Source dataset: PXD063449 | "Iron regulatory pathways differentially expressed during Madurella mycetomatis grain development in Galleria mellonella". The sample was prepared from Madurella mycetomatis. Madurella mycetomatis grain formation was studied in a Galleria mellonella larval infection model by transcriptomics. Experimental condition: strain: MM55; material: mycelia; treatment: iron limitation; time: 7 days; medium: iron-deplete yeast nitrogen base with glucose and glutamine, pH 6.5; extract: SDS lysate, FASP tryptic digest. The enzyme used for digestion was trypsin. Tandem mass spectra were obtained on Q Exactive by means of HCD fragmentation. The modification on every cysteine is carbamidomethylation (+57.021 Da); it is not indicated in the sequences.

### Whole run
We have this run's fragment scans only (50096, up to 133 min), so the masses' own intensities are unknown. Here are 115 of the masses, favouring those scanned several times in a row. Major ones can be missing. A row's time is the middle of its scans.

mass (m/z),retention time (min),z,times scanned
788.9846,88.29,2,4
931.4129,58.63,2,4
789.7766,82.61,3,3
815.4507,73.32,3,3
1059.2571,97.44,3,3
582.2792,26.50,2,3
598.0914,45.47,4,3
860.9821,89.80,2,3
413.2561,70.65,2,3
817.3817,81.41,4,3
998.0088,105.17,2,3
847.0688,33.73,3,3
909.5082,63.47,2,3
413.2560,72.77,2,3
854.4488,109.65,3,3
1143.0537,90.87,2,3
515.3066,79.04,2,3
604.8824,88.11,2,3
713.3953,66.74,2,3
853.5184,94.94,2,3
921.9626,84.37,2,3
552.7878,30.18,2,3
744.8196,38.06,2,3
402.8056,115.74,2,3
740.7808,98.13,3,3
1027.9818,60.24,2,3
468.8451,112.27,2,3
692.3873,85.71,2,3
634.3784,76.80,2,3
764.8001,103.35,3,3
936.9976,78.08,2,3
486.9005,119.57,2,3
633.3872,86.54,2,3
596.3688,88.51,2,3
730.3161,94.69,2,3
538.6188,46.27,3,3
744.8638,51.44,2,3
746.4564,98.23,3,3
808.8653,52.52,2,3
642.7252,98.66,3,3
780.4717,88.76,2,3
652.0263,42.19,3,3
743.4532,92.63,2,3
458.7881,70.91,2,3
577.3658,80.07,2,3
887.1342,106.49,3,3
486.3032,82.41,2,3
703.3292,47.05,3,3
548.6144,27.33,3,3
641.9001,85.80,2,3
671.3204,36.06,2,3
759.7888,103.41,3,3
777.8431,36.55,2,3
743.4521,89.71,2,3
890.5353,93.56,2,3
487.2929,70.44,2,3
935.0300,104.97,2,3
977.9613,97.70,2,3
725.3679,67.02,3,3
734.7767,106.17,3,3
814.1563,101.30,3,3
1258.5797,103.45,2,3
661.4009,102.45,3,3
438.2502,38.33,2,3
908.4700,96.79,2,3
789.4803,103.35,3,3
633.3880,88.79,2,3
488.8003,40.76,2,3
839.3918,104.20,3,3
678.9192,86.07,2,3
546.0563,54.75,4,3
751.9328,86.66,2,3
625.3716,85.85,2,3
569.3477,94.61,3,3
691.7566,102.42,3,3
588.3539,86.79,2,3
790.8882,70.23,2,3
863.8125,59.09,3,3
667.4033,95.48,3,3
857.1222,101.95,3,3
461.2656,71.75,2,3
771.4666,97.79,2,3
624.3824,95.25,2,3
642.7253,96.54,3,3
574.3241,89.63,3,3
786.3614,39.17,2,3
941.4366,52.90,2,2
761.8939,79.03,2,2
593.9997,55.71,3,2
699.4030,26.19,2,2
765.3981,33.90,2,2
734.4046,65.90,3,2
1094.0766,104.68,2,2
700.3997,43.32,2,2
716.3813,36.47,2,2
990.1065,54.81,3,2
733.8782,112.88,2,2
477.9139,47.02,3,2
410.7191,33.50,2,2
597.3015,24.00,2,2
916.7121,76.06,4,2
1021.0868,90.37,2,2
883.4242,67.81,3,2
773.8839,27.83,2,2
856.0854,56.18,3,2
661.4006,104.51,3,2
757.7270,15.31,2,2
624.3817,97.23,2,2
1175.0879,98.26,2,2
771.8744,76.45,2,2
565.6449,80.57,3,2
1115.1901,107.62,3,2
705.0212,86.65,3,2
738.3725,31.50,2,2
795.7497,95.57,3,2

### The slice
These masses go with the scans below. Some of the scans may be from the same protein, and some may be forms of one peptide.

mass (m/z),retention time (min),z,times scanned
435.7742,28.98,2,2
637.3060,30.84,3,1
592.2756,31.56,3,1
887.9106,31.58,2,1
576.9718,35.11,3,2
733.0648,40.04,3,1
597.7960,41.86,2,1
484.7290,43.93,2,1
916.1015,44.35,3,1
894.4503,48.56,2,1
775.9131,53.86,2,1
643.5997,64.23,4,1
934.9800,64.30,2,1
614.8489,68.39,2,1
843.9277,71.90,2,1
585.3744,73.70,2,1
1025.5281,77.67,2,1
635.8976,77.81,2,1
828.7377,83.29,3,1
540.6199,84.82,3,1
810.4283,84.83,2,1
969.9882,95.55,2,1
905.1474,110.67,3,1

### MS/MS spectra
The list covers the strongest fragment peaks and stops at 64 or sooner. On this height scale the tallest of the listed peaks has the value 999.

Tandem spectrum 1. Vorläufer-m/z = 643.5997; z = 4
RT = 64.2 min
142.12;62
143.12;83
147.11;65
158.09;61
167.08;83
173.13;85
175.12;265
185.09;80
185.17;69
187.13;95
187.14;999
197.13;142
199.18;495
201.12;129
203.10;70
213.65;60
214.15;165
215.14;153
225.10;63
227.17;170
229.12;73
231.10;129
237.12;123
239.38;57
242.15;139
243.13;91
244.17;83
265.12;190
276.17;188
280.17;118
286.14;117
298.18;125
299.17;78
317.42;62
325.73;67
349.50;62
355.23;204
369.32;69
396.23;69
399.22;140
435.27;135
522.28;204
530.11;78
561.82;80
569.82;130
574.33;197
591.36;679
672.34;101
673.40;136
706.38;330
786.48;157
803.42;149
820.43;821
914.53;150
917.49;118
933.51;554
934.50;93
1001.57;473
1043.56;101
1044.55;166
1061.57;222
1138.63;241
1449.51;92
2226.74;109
Marked peaks: y1 175.12; y2 276.17; y5 574.33; y6 673.40; y7 786.48; y8 914.53; y9 1001.57; y10 1138.63; y10++ 569.82; b2 215.14; y1-NH3 158.09; y17-H2O++ 917.49; b2-H2O 197.13; b3-H2O 298.18; b15-H2O++ 820.43; a2 187.14; int NAI 299.17
Proposed peptide: TITEFKDLESLGVHSQIVNAITR
Certainty: very likely, 90%

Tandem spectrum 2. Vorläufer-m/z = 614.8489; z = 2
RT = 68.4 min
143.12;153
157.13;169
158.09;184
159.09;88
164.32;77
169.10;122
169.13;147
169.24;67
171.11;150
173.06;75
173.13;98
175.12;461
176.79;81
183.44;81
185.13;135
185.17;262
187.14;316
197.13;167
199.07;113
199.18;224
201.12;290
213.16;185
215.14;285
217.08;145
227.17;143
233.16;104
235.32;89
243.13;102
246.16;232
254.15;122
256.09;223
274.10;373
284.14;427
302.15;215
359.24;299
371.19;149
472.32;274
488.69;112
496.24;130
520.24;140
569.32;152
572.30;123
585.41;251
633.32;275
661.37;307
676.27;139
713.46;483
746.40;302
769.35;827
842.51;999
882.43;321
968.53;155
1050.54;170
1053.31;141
Marked peaks: y1 175.12; y2 246.16; y3 359.24; y4 472.32; y5 585.41; y6 713.46; y7 842.51; b2 173.06; b3 274.10; y1-NH3 158.09; b3-H2O 256.09; int LEQ 371.19
Proposed peptide: GDTLEQLLLAR
Certainty: near certain, 99%
Likely co-fragmented peptide: GPVREDDILVLLESER/3 at m/z 614.00, with b3 254.15; y4 520.24; y5 633.32; y6 746.40; b7 769.35; b8 882.43

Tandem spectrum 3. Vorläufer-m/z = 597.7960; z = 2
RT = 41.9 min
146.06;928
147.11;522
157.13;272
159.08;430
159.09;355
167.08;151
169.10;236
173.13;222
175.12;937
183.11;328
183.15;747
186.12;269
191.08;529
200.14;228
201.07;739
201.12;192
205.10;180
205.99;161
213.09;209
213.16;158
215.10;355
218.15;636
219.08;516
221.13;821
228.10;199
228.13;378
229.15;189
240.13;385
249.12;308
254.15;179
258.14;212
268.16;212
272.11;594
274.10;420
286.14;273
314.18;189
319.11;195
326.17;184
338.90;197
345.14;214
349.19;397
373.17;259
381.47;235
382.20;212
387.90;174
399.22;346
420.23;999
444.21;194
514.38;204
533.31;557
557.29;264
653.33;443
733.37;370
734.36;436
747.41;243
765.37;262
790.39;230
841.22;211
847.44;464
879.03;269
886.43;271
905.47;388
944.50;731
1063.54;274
Marked peaks: y1 147.11; y2 218.15; y3 349.19; y4 420.23; y5 533.31; y7 747.41; y9 905.47; y11 1063.54; b2 219.08; y2-H2O 200.14; y2-NH3 201.12; b2-H2O 201.07; b3-H2O 272.11; a2 191.08; int SAD 274.10; int ADV 286.14; int ASAD 345.14; int SADV 373.17; int ADVL 399.22
Proposed peptide: MSASADVLAMAK
Certainty: near certain, 99%

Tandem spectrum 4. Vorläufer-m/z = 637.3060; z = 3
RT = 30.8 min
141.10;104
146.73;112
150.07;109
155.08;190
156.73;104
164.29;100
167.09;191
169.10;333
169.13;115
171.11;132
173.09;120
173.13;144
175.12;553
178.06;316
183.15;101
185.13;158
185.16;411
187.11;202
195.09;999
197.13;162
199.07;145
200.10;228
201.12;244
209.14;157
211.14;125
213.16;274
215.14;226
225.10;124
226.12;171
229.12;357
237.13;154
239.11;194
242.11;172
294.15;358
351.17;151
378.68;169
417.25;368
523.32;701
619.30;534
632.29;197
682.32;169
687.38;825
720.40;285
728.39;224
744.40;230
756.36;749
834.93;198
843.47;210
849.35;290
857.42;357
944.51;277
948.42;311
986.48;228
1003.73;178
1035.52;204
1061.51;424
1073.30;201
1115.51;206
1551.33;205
Marked peaks: y1 175.12; y3 417.25; y5 619.30; y6 756.36; y6++ 378.68; y8 986.48; y9 1115.51; b2 195.09; b3 294.15; b7 682.32; a2 167.09
Proposed peptide: GHVTSAELEMVHSDLER
Certainty: near certain, 99%

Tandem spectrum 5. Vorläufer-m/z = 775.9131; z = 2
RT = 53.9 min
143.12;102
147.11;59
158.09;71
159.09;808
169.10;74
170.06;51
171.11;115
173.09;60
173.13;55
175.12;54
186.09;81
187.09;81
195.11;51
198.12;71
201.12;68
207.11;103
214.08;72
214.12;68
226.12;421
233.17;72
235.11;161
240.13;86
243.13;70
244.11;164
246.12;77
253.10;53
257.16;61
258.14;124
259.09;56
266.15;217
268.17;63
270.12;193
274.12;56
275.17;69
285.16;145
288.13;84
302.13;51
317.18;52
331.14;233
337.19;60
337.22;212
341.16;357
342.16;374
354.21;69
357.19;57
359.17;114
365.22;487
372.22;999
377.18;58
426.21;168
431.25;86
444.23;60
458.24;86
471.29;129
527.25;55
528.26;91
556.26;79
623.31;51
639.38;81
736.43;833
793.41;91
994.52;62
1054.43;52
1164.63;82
Marked peaks: y1 147.11; y2 275.17; y3 372.22; y4 471.29; y6 639.38; y7 736.43; y9 994.52; y11 1164.63; b2 201.12; b4 444.23; y2-H2O 257.16; y2-NH3 258.14; y3-H2O 354.21; b4-H2O 426.21; a2 173.13; int PPA 266.15; int PAV 268.17; int SWG 331.14; int WGL 357.19; int PPAV 365.22; imm(W) 159.09
Proposed peptide: ISWGLEEPPAVPQK
Certainty: near certain, 99%

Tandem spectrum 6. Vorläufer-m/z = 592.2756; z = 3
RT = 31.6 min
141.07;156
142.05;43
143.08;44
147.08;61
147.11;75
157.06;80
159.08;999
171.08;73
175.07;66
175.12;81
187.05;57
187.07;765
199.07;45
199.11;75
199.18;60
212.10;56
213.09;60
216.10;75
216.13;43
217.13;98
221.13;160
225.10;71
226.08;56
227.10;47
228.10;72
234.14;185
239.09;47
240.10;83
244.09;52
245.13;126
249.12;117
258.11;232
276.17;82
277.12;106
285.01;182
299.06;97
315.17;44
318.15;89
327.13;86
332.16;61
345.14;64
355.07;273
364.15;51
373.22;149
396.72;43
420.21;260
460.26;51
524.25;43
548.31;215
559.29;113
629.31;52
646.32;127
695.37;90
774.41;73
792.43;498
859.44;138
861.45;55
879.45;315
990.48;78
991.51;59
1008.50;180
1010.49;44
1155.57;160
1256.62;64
Marked peaks: y1 147.11; y2 234.14; y4 420.21; y5 548.31; y6 695.37; y7 792.43; y7++ 396.72; y8 879.45; y9 1008.50; y10 1155.57; y11 1256.62; b2 187.07; b3 258.11; b4 345.14; y2-H2O 216.13; y7-H2O 774.41; y8-H2O 861.45; y9-H2O 990.48; b3-H2O 240.10; b4-H2O 327.13; a2 159.08; int AA 143.08; int SS-CO 147.08; int SS-H2O 157.06; int SS 175.07; int PF-CO 217.13; int TF-CO 221.13; int PF 245.13; int TF 249.12; int FK 276.17; int FE 277.12; int KGE 315.17; int SPF 332.16; int FES 364.15; int PFK 373.22; int SPFK 460.26; int PFKGE 559.29; int PFKGES 646.32
Proposed peptide: DAASSSTFESPFKGESK
Certainty: near certain, 99%

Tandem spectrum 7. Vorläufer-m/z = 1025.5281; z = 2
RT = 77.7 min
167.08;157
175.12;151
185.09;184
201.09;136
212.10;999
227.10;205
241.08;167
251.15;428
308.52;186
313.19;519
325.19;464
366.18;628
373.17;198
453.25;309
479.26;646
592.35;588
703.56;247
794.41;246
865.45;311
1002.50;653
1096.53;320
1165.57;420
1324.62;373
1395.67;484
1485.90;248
Marked peaks: b2 251.15; b3 366.18; b4 479.26; b5 592.35; b7 794.41; b8 865.45; b11 1096.53; b14 1395.67; y3-H2O 313.19; int PN 212.10; int PNL 325.19; int SGID 373.17; int PNLQ 453.25
Proposed peptide: LHDLLSDASSGIDAPNLQAL
Certainty: very likely, 90%

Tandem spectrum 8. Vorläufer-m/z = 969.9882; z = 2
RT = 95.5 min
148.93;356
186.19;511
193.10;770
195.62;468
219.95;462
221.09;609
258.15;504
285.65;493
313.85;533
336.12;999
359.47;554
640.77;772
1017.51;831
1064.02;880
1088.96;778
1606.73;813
Marked peaks: y9 1017.51; b2 221.09; b3 336.12; y2-H2O 258.15; a2 193.10
Proposed peptide: GYDVFLNIVLDDAVEEK
Certainty: toss-up, 60%
Not ruled out: something unlisted, toss-up, 40%

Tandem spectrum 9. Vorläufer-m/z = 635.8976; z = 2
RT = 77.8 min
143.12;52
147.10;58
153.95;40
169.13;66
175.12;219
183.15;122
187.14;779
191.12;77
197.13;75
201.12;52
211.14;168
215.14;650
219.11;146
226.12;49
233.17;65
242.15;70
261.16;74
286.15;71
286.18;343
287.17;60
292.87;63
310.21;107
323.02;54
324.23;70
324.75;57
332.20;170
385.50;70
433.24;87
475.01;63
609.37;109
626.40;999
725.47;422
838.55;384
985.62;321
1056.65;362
Marked peaks: y1 175.12; y5 626.40; y6 725.47; y7 838.55; y8 985.62; y9 1056.65; b2 215.14; b3 286.18; b4 433.24; y2-NH3 286.15; y5-NH3 609.37; b2-H2O 197.13; a2 187.14; int PI-CO 183.15; int AF-CO 191.12; int PI 211.14; int AF 219.11; int FL-CO 233.17; int IQ 242.15; int FL 261.16; int LVP 310.21; int PII 324.23; int LAF 332.20
Proposed peptide: TLAFLVPIIQR
Certainty: near certain, 99%

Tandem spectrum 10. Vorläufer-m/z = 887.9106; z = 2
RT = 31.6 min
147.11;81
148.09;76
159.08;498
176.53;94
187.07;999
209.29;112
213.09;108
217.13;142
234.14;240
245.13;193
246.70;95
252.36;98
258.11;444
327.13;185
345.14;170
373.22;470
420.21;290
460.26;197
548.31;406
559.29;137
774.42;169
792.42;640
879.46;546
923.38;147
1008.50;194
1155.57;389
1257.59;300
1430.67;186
Same neutral mass as scan 6, in a different charge state and at about the same time. Recurring here: that scan's y1, y2, y4, y5, y7, y8, y9 and y10.
Marked peaks: y1 147.11; y2 234.14; y4 420.21; y5 548.31; y7 792.42; y8 879.46; y9 1008.50; y10 1155.57; y13 1430.67; b2 187.07; b3 258.11; b4 345.14; y7-H2O 774.42; b4-H2O 327.13; a2 159.08; int PF-CO 217.13; int PF 245.13; int PFK 373.22; int SPFK 460.26; int PFKGE 559.29
Proposed peptide: DAASSSTFESPFKGESK
Certainty: near certain, 99%

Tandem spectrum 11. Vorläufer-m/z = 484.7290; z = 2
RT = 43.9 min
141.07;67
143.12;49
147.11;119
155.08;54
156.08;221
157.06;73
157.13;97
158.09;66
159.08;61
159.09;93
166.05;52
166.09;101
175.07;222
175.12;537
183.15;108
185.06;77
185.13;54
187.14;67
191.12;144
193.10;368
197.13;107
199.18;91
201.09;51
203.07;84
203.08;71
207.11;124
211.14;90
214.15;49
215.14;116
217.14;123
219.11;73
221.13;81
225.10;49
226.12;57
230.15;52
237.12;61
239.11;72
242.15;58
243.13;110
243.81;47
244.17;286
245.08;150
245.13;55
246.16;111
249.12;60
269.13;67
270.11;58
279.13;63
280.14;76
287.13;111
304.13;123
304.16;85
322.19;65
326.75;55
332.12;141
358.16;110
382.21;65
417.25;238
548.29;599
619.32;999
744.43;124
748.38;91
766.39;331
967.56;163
Marked peaks: y1 175.12; y2 304.16; y3 417.25; y4 548.29; y5 619.32; y6 766.39; b2 203.07; y1-NH3 158.09; y2-NH3 287.13; y6-H2O 748.38; b2-H2O 185.06; b3-H2O 332.12; a2 175.07; int FA-CO 191.12; int AM 203.08; int LE-CO 215.14; int ML-CO 217.14; int FA 219.11; int LE 243.13; int ML 245.13
Proposed peptide: DSFAMLER
Certainty: near certain, 99%

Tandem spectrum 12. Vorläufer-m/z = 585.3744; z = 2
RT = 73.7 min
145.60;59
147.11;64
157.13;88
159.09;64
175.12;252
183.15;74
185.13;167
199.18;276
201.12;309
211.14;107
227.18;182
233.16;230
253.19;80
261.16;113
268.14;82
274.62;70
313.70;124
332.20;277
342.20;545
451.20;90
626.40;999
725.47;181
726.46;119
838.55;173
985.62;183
Compared with scan 9, this peptide measures about 101.05 Da lighter. The peaks in common include scan 9's y1, y5, y6, y7 and y8. Moved by the same mass: scan 9's b3 to 185.13 (b2 here), b4 to 332.20 (b3 here).
Marked peaks: y1 175.12; y5 626.40; y5++ 313.70; y6 725.47; y7 838.55; y8 985.62; b2 185.13; b3 332.20; a2 157.13; int PI-CO 183.15; int II-CO 199.18; int PI 211.14; int II 227.18; int FL-CO 233.16; int FL 261.16
Proposed peptide: LAFLVPIIQR
Certainty: near certain, 99%

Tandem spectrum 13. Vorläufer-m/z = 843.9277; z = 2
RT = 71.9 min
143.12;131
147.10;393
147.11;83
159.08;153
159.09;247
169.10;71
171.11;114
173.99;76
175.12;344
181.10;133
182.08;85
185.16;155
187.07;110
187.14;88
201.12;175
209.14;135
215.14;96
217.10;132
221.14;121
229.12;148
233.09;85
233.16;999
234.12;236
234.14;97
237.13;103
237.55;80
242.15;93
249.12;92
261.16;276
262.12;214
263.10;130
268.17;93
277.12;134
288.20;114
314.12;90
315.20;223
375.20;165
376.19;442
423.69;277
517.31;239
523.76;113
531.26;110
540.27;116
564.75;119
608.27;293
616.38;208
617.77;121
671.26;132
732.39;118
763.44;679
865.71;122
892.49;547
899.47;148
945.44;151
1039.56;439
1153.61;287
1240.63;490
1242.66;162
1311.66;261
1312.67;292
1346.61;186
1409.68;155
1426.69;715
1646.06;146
Marked peaks: y1 175.12; y2 288.20; y4 517.31; y5 616.38; y6 763.44; y7 892.49; y8 1039.56; y9 1153.61; y10 1240.63; y11 1311.66; y12 1426.69; b2 261.16; b3 376.19; y12-NH3 1409.68; a2 233.16; int AS 159.08; int DA 187.07; int TI-CO 187.14; int ID-CO 201.12; int TI 215.14; int ID 229.12; int NF-CO 234.12; int FE-CO 249.12; int NF 262.12; int FE 277.12; int FVQ 375.20; y11 isotope 1312.67
Proposed peptide: FIDASNFEFVQTIR
Certainty: near certain, 99%

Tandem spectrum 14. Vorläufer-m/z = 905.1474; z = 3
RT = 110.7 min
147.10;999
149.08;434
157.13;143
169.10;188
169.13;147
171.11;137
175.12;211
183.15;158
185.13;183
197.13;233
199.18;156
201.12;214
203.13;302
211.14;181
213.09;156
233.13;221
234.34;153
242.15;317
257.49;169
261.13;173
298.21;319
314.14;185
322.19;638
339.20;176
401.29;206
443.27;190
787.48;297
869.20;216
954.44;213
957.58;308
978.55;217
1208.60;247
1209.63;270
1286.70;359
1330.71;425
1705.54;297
Marked peaks: y1 175.12; y3 401.29; y7 787.48; y9 957.58; y12 1286.70; b2 242.15
Proposed peptide: IQPSEIVESLAPYAEEGITLGDLLR
Certainty: very likely, 90%

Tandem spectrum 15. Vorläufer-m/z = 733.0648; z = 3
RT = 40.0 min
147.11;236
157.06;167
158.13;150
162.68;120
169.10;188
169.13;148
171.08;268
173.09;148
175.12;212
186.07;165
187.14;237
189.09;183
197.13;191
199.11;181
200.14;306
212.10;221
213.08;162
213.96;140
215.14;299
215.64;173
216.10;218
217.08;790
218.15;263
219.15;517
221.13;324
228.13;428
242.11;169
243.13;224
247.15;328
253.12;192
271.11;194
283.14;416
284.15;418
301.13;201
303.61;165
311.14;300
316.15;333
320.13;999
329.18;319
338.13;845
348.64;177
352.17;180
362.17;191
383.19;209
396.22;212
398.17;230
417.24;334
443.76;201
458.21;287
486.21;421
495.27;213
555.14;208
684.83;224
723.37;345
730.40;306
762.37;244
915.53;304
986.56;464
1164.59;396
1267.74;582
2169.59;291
Marked peaks: y1 147.11; y2 218.15; y4 417.24; y7 730.40; y9 915.53; y10 986.56; y13 1267.74; b2 217.08; b3 316.15; y2-H2O 200.14; y3-NH3 329.18; a2 189.09; int INPA 396.22
Proposed peptide: TDVQSATINPALAGKDVVAQAK
Certainty: very likely, 90%

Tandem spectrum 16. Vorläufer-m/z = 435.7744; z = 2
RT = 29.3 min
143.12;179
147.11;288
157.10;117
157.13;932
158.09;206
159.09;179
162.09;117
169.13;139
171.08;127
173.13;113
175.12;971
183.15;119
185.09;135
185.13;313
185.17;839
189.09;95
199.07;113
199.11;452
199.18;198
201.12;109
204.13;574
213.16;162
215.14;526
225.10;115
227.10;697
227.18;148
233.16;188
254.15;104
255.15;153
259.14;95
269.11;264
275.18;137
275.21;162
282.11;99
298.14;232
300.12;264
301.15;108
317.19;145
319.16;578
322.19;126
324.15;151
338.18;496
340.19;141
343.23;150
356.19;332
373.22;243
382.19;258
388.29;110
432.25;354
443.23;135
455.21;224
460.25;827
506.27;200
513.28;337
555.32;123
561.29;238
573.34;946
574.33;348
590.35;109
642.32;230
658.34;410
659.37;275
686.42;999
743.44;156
Marked peaks: y1 175.12; y3 373.22; y4 460.25; y5 573.34; y6 686.42; b2 185.13; y1-NH3 158.09; y2-NH3 259.14; y3-NH3 356.19; y4-NH3 443.23; y5-H2O 555.32; a2 157.13
Proposed peptide: AIILSPTR
Certainty: likely, 80%
Not ruled out: ALILSPTR, long shot, 15%
Leucine and isoleucine cannot be told apart here.

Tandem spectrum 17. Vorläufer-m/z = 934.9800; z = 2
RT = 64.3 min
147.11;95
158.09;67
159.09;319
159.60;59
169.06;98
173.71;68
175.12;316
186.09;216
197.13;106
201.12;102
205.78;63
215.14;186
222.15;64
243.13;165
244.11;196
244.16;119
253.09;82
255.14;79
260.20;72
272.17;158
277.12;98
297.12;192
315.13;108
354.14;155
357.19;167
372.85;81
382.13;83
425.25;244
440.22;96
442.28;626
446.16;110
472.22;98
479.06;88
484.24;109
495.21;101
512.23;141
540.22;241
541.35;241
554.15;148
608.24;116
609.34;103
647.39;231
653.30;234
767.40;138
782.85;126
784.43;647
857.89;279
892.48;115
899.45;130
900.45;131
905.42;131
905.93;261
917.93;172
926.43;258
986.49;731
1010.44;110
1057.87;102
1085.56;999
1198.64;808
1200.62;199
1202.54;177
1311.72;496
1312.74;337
Marked peaks: y1 175.12; y4 442.28; y5 541.35; y7 784.43; y8 899.45; y9 986.49; y10 1085.56; y11 1198.64; y12 1311.72; b3 315.13; y1-NH3 158.09; y4-NH3 425.25; y7-NH3 767.40; b2-H2O 169.06; b3-H2O 297.12; b4-H2O 354.14; b5-H2O 540.22; b6-H2O 653.30; int GQ 186.09; int VP 197.13; int GW 244.11; int GWL 357.19; int NEVP 440.22; imm(W) 159.09; y8 isotope 900.45
Proposed peptide: EGQGWLIVSDNEVPVAR
Certainty: near certain, 99%

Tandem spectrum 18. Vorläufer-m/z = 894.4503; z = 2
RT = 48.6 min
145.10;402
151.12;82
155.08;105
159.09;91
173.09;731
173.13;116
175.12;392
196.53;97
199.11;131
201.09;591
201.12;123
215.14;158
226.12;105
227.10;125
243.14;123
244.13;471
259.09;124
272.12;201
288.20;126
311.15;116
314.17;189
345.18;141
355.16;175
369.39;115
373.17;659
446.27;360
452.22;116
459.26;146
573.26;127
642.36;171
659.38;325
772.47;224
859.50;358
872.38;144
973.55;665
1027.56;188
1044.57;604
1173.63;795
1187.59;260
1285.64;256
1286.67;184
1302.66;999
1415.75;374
Marked peaks: y1 175.12; y2 288.20; y4 446.27; y6 659.38; y7 772.47; y8 859.50; y9 973.55; y10 1044.57; y11 1173.63; y12 1302.66; y13 1415.75; b2 173.09; b3 244.13; b4 373.17; y6-NH3 642.36; y10-NH3 1027.56; y12-NH3 1285.64; b2-H2O 155.08; b3-H2O 226.12; b4-H2O 355.16; a2 145.10; a4 345.18; int SI-CO 173.13; int AE 201.09; int SI 201.12; int EI-CO 215.14; int EI 243.14; int EE 259.09; int AAE 272.12; int AEI 314.17
Proposed peptide: TAAEIEEANSINVASLR
Certainty: very likely, 90%

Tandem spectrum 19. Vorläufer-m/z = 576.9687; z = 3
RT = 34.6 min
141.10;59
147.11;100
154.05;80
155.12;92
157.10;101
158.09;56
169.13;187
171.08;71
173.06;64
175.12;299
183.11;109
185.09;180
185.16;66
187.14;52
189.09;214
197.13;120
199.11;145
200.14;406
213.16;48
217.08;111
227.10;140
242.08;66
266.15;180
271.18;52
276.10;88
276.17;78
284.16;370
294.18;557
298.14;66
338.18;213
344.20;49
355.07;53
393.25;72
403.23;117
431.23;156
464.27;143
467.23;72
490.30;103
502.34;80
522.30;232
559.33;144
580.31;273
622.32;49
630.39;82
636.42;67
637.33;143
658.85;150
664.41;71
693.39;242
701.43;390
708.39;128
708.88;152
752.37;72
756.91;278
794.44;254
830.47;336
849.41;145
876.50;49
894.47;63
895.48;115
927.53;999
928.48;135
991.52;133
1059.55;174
Marked peaks: y1 175.12; y4 522.30; y5 637.33; y7 849.41; y9 1059.55; y11++ 658.85; y12++ 708.39; y13++ 756.91; b2 217.08; y1-NH3 158.09; y2-NH3 271.18; a2 189.09; int PVTRPL 664.41
Proposed peptide: SEPVTRPLPDDYALR
Certainty: near certain, 99%
Likely co-fragmented peptide: DGSTTIIEYR/2 at m/z 577.79, with b2 173.06; y2 338.18; y3 467.23; y4 580.31; y5 693.39; y6 794.44; y7 895.48

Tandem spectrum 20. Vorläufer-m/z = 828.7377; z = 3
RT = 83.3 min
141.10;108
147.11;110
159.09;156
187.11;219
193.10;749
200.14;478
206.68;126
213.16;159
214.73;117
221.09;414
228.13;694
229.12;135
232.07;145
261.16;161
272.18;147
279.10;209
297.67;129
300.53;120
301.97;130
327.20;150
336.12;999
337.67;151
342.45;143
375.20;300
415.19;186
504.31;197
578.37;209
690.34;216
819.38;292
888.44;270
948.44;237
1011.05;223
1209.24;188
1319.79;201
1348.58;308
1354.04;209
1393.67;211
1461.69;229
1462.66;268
Marked peaks: y1 147.11; y6 690.34; y7 819.38; y8 948.44; y12 1348.58; y13 1461.69; b2 221.09; b3 336.12; a2 193.10; int NIV 327.20; int FLN 375.20
Proposed peptide: GYDVFLNIVLDDAVEEKDNGEK with an M+2 precursor
Certainty: very likely, 85%
Not ruled out: something unlisted, long shot, 15%

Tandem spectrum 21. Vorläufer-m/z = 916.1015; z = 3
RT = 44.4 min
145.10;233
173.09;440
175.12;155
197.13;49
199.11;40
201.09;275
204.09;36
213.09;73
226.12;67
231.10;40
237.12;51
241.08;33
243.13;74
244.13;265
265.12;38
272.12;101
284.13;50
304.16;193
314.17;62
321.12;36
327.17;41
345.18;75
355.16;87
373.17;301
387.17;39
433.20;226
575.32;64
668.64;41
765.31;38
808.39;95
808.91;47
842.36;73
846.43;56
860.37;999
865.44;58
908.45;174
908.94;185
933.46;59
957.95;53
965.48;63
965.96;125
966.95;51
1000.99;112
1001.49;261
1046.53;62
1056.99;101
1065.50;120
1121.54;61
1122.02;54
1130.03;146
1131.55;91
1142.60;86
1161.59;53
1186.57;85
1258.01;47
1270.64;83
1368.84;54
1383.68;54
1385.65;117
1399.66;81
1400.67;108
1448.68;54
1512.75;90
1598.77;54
Marked peaks: y1 175.12; y2 304.16; y3 433.20; y7 860.37; y14++ 808.39; y16++ 908.45; y17++ 965.48; y18++ 1000.99; y19++ 1065.50; y20++ 1130.03; y21++ 1186.57; b2 173.09; b3 244.13; b4 373.17; y7-H2O 842.36; y19-NH3++ 1056.99; b3-H2O 226.12; b4-H2O 355.16; a2 145.10; a4 345.18; int AE 201.09; int DP 213.09; int EI 243.13; int AAE 272.12; int AEI 314.17; y18++ isotope 1001.49
Proposed peptide: TAAEIEEANSINVASLRDPQSDEER with an M+2 precursor
Certainty: near certain, 98%

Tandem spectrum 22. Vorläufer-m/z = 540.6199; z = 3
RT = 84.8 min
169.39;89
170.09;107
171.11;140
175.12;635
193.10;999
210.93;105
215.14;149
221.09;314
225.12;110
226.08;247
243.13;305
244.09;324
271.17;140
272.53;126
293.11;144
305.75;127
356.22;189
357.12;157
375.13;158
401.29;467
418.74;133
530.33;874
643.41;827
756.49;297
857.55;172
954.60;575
Marked peaks: y1 175.12; y3 401.29; y4 530.33; y5 643.41; y6 756.49; y7 857.55; y8 954.60; b2 221.09; y2-NH3 271.17; a2 193.10; int TL 215.14; int LE-H2O 225.12; int EN-H2O 226.08; int LE 243.13; int EN 244.09; int YE 293.11; int LLE 356.22; int ENM-H2O 357.12; int ENM 375.13
Proposed peptide: GYENMAPTLLELIR
Certainty: near certain, 99%

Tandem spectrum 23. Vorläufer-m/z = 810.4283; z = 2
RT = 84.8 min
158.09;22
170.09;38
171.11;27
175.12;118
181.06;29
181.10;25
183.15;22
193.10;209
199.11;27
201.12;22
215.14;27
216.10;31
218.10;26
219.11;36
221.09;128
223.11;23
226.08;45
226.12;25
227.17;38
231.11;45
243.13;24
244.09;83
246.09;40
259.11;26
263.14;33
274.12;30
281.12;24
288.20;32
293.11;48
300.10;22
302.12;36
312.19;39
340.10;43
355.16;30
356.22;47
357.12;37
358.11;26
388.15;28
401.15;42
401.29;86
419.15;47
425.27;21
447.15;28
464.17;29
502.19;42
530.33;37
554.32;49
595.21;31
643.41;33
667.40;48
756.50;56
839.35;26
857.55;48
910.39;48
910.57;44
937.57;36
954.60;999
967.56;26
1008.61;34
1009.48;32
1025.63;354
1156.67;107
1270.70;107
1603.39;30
The same neutral mass as scan 22, at another charge and at about the same time. The peaks in common include that scan's b2, y1, y3, y4, y5, y6, y7 and y8.
Marked peaks: y1 175.12; y2 288.20; y3 401.29; y4 530.33; y5 643.41; y6 756.50; y7 857.55; y8 954.60; y9 1025.63; y10 1156.67; y11 1270.70; b2 221.09; b4 464.17; b5 595.21; y1-NH3 158.09; y8-NH3 937.57; y9-NH3 1008.61; b4-NH3 447.15; a2 193.10; int PT-CO 171.11; int PT-H2O 181.10; int PT 199.11; int TL 215.14; int EN-CO 216.10; int NM-CO 218.10; int EN-H2O 226.08; int LL 227.17; int LE 243.13; int EN 244.09; int NM 246.09; int YE 293.11; int PTL 312.19; int LLE 356.22; int PTLL 425.27; int PTLLE 554.32; int PTLLEL 667.40
Proposed peptide: GYENMAPTLLELIR
Certainty: near certain, 99%

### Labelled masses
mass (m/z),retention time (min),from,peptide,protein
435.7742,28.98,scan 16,AIILSPTR (I or L uncertain),ATP-dependent RNA helicase (A0A175VVP9)
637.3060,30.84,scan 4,GHVTSAELEMVHSDLER,Protein CASP (A0A175W5X4)
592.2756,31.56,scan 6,DAASSSTFESPFKGESK,quinol--cytochrome-c reductase (A0A175VNG6)
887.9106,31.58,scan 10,DAASSSTFESPFKGESK,quinol--cytochrome-c reductase (A0A175VNG6)
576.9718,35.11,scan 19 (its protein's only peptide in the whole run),SEPVTRPLPDDYALR,EST/SMG-like protein 1 (A0A175W974) (rests on one peptide)
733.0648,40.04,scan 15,TDVQSATINPALAGKDVVAQAK,ATP-dependent RNA helicase (A0A175VVP9)
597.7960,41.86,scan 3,MSASADVLAMAK,quinol--cytochrome-c reductase (A0A175VNG6)
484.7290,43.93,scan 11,DSFAMLER,ATP-dependent RNA helicase (A0A175VVP9)
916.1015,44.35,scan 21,TAAEIEEANSINVASLRDPQSDEER with an M+2 precursor,quinol--cytochrome-c reductase (A0A175VNG6)
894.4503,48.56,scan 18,TAAEIEEANSINVASLR,quinol--cytochrome-c reductase (A0A175VNG6)
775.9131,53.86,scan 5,ISWGLEEPPAVPQK,ATP-dependent RNA helicase (A0A175VVP9)
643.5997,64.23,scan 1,TITEFKDLESLGVHSQIVNAITR,ATP-dependent RNA helicase (A0A175VVP9)
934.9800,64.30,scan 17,EGQGWLIVSDNEVPVAR,ATP-dependent RNA helicase (A0A175VVP9)
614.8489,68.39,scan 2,GDTLEQLLLAR,Protein CASP (A0A175W5X4)
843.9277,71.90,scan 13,FIDASNFEFVQTIR,ATP-dependent RNA helicase (A0A175VVP9)
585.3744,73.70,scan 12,LAFLVPIIQR,ATP-dependent RNA helicase (A0A175VVP9)
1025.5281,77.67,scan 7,LHDLLSDASSGIDAPNLQAL,ATP-dependent RNA helicase (A0A175VVP9)
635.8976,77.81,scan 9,TLAFLVPIIQR,ATP-dependent RNA helicase (A0A175VVP9)
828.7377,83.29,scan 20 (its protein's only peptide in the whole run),GYDVFLNIVLDDAVEEKDNGEK with an M+2 precursor,Small nuclear ribonucleoprotein G (A0A175W1D2) (rests on one peptide)
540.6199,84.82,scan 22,GYENMAPTLLELIR,ATP-dependent RNA helicase (A0A175VVP9)
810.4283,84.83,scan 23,GYENMAPTLLELIR,ATP-dependent RNA helicase (A0A175VVP9)
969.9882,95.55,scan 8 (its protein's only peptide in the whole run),GYDVFLNIVLDDAVEEK (uncertain),"Small nuclear ribonucleoprotein G (A0A175W1D2), if the peptide is right (rests on one peptide)"
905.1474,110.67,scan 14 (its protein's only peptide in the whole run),IQPSEIVESLAPYAEEGITLGDLLR,Transcription initiation factor IIF subunit alpha (A0A175W9B6) (rests on one peptide)

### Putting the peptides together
- Scans 1, 5, 7, 9, 11, 12, 13, 15, 16, 17, 22 and 23: 11 peptides of ATP-dependent RNA helicase (MMYC01_207584, A0A175VVP9). These scans cover residues 73-95, 103-124, 130-140, 163-170, 222-241, 293-306, 325-338, 455-471, 547-560 and 605-612 of its 631 residues.
- Scans 2 and 4: 2 peptides of Protein CASP (MMYC01_204771, A0A175W5X4). These scans cover residues 253-269 and 407-417 of its 753 residues.
- Scans 3, 6, 10, 18 and 21: 4 peptides of quinol--cytochrome-c reductase (MMYC01_210505, A0A175VNG6). These scans cover residues 37-53, 102-113 and 142-166 of its 177 residues.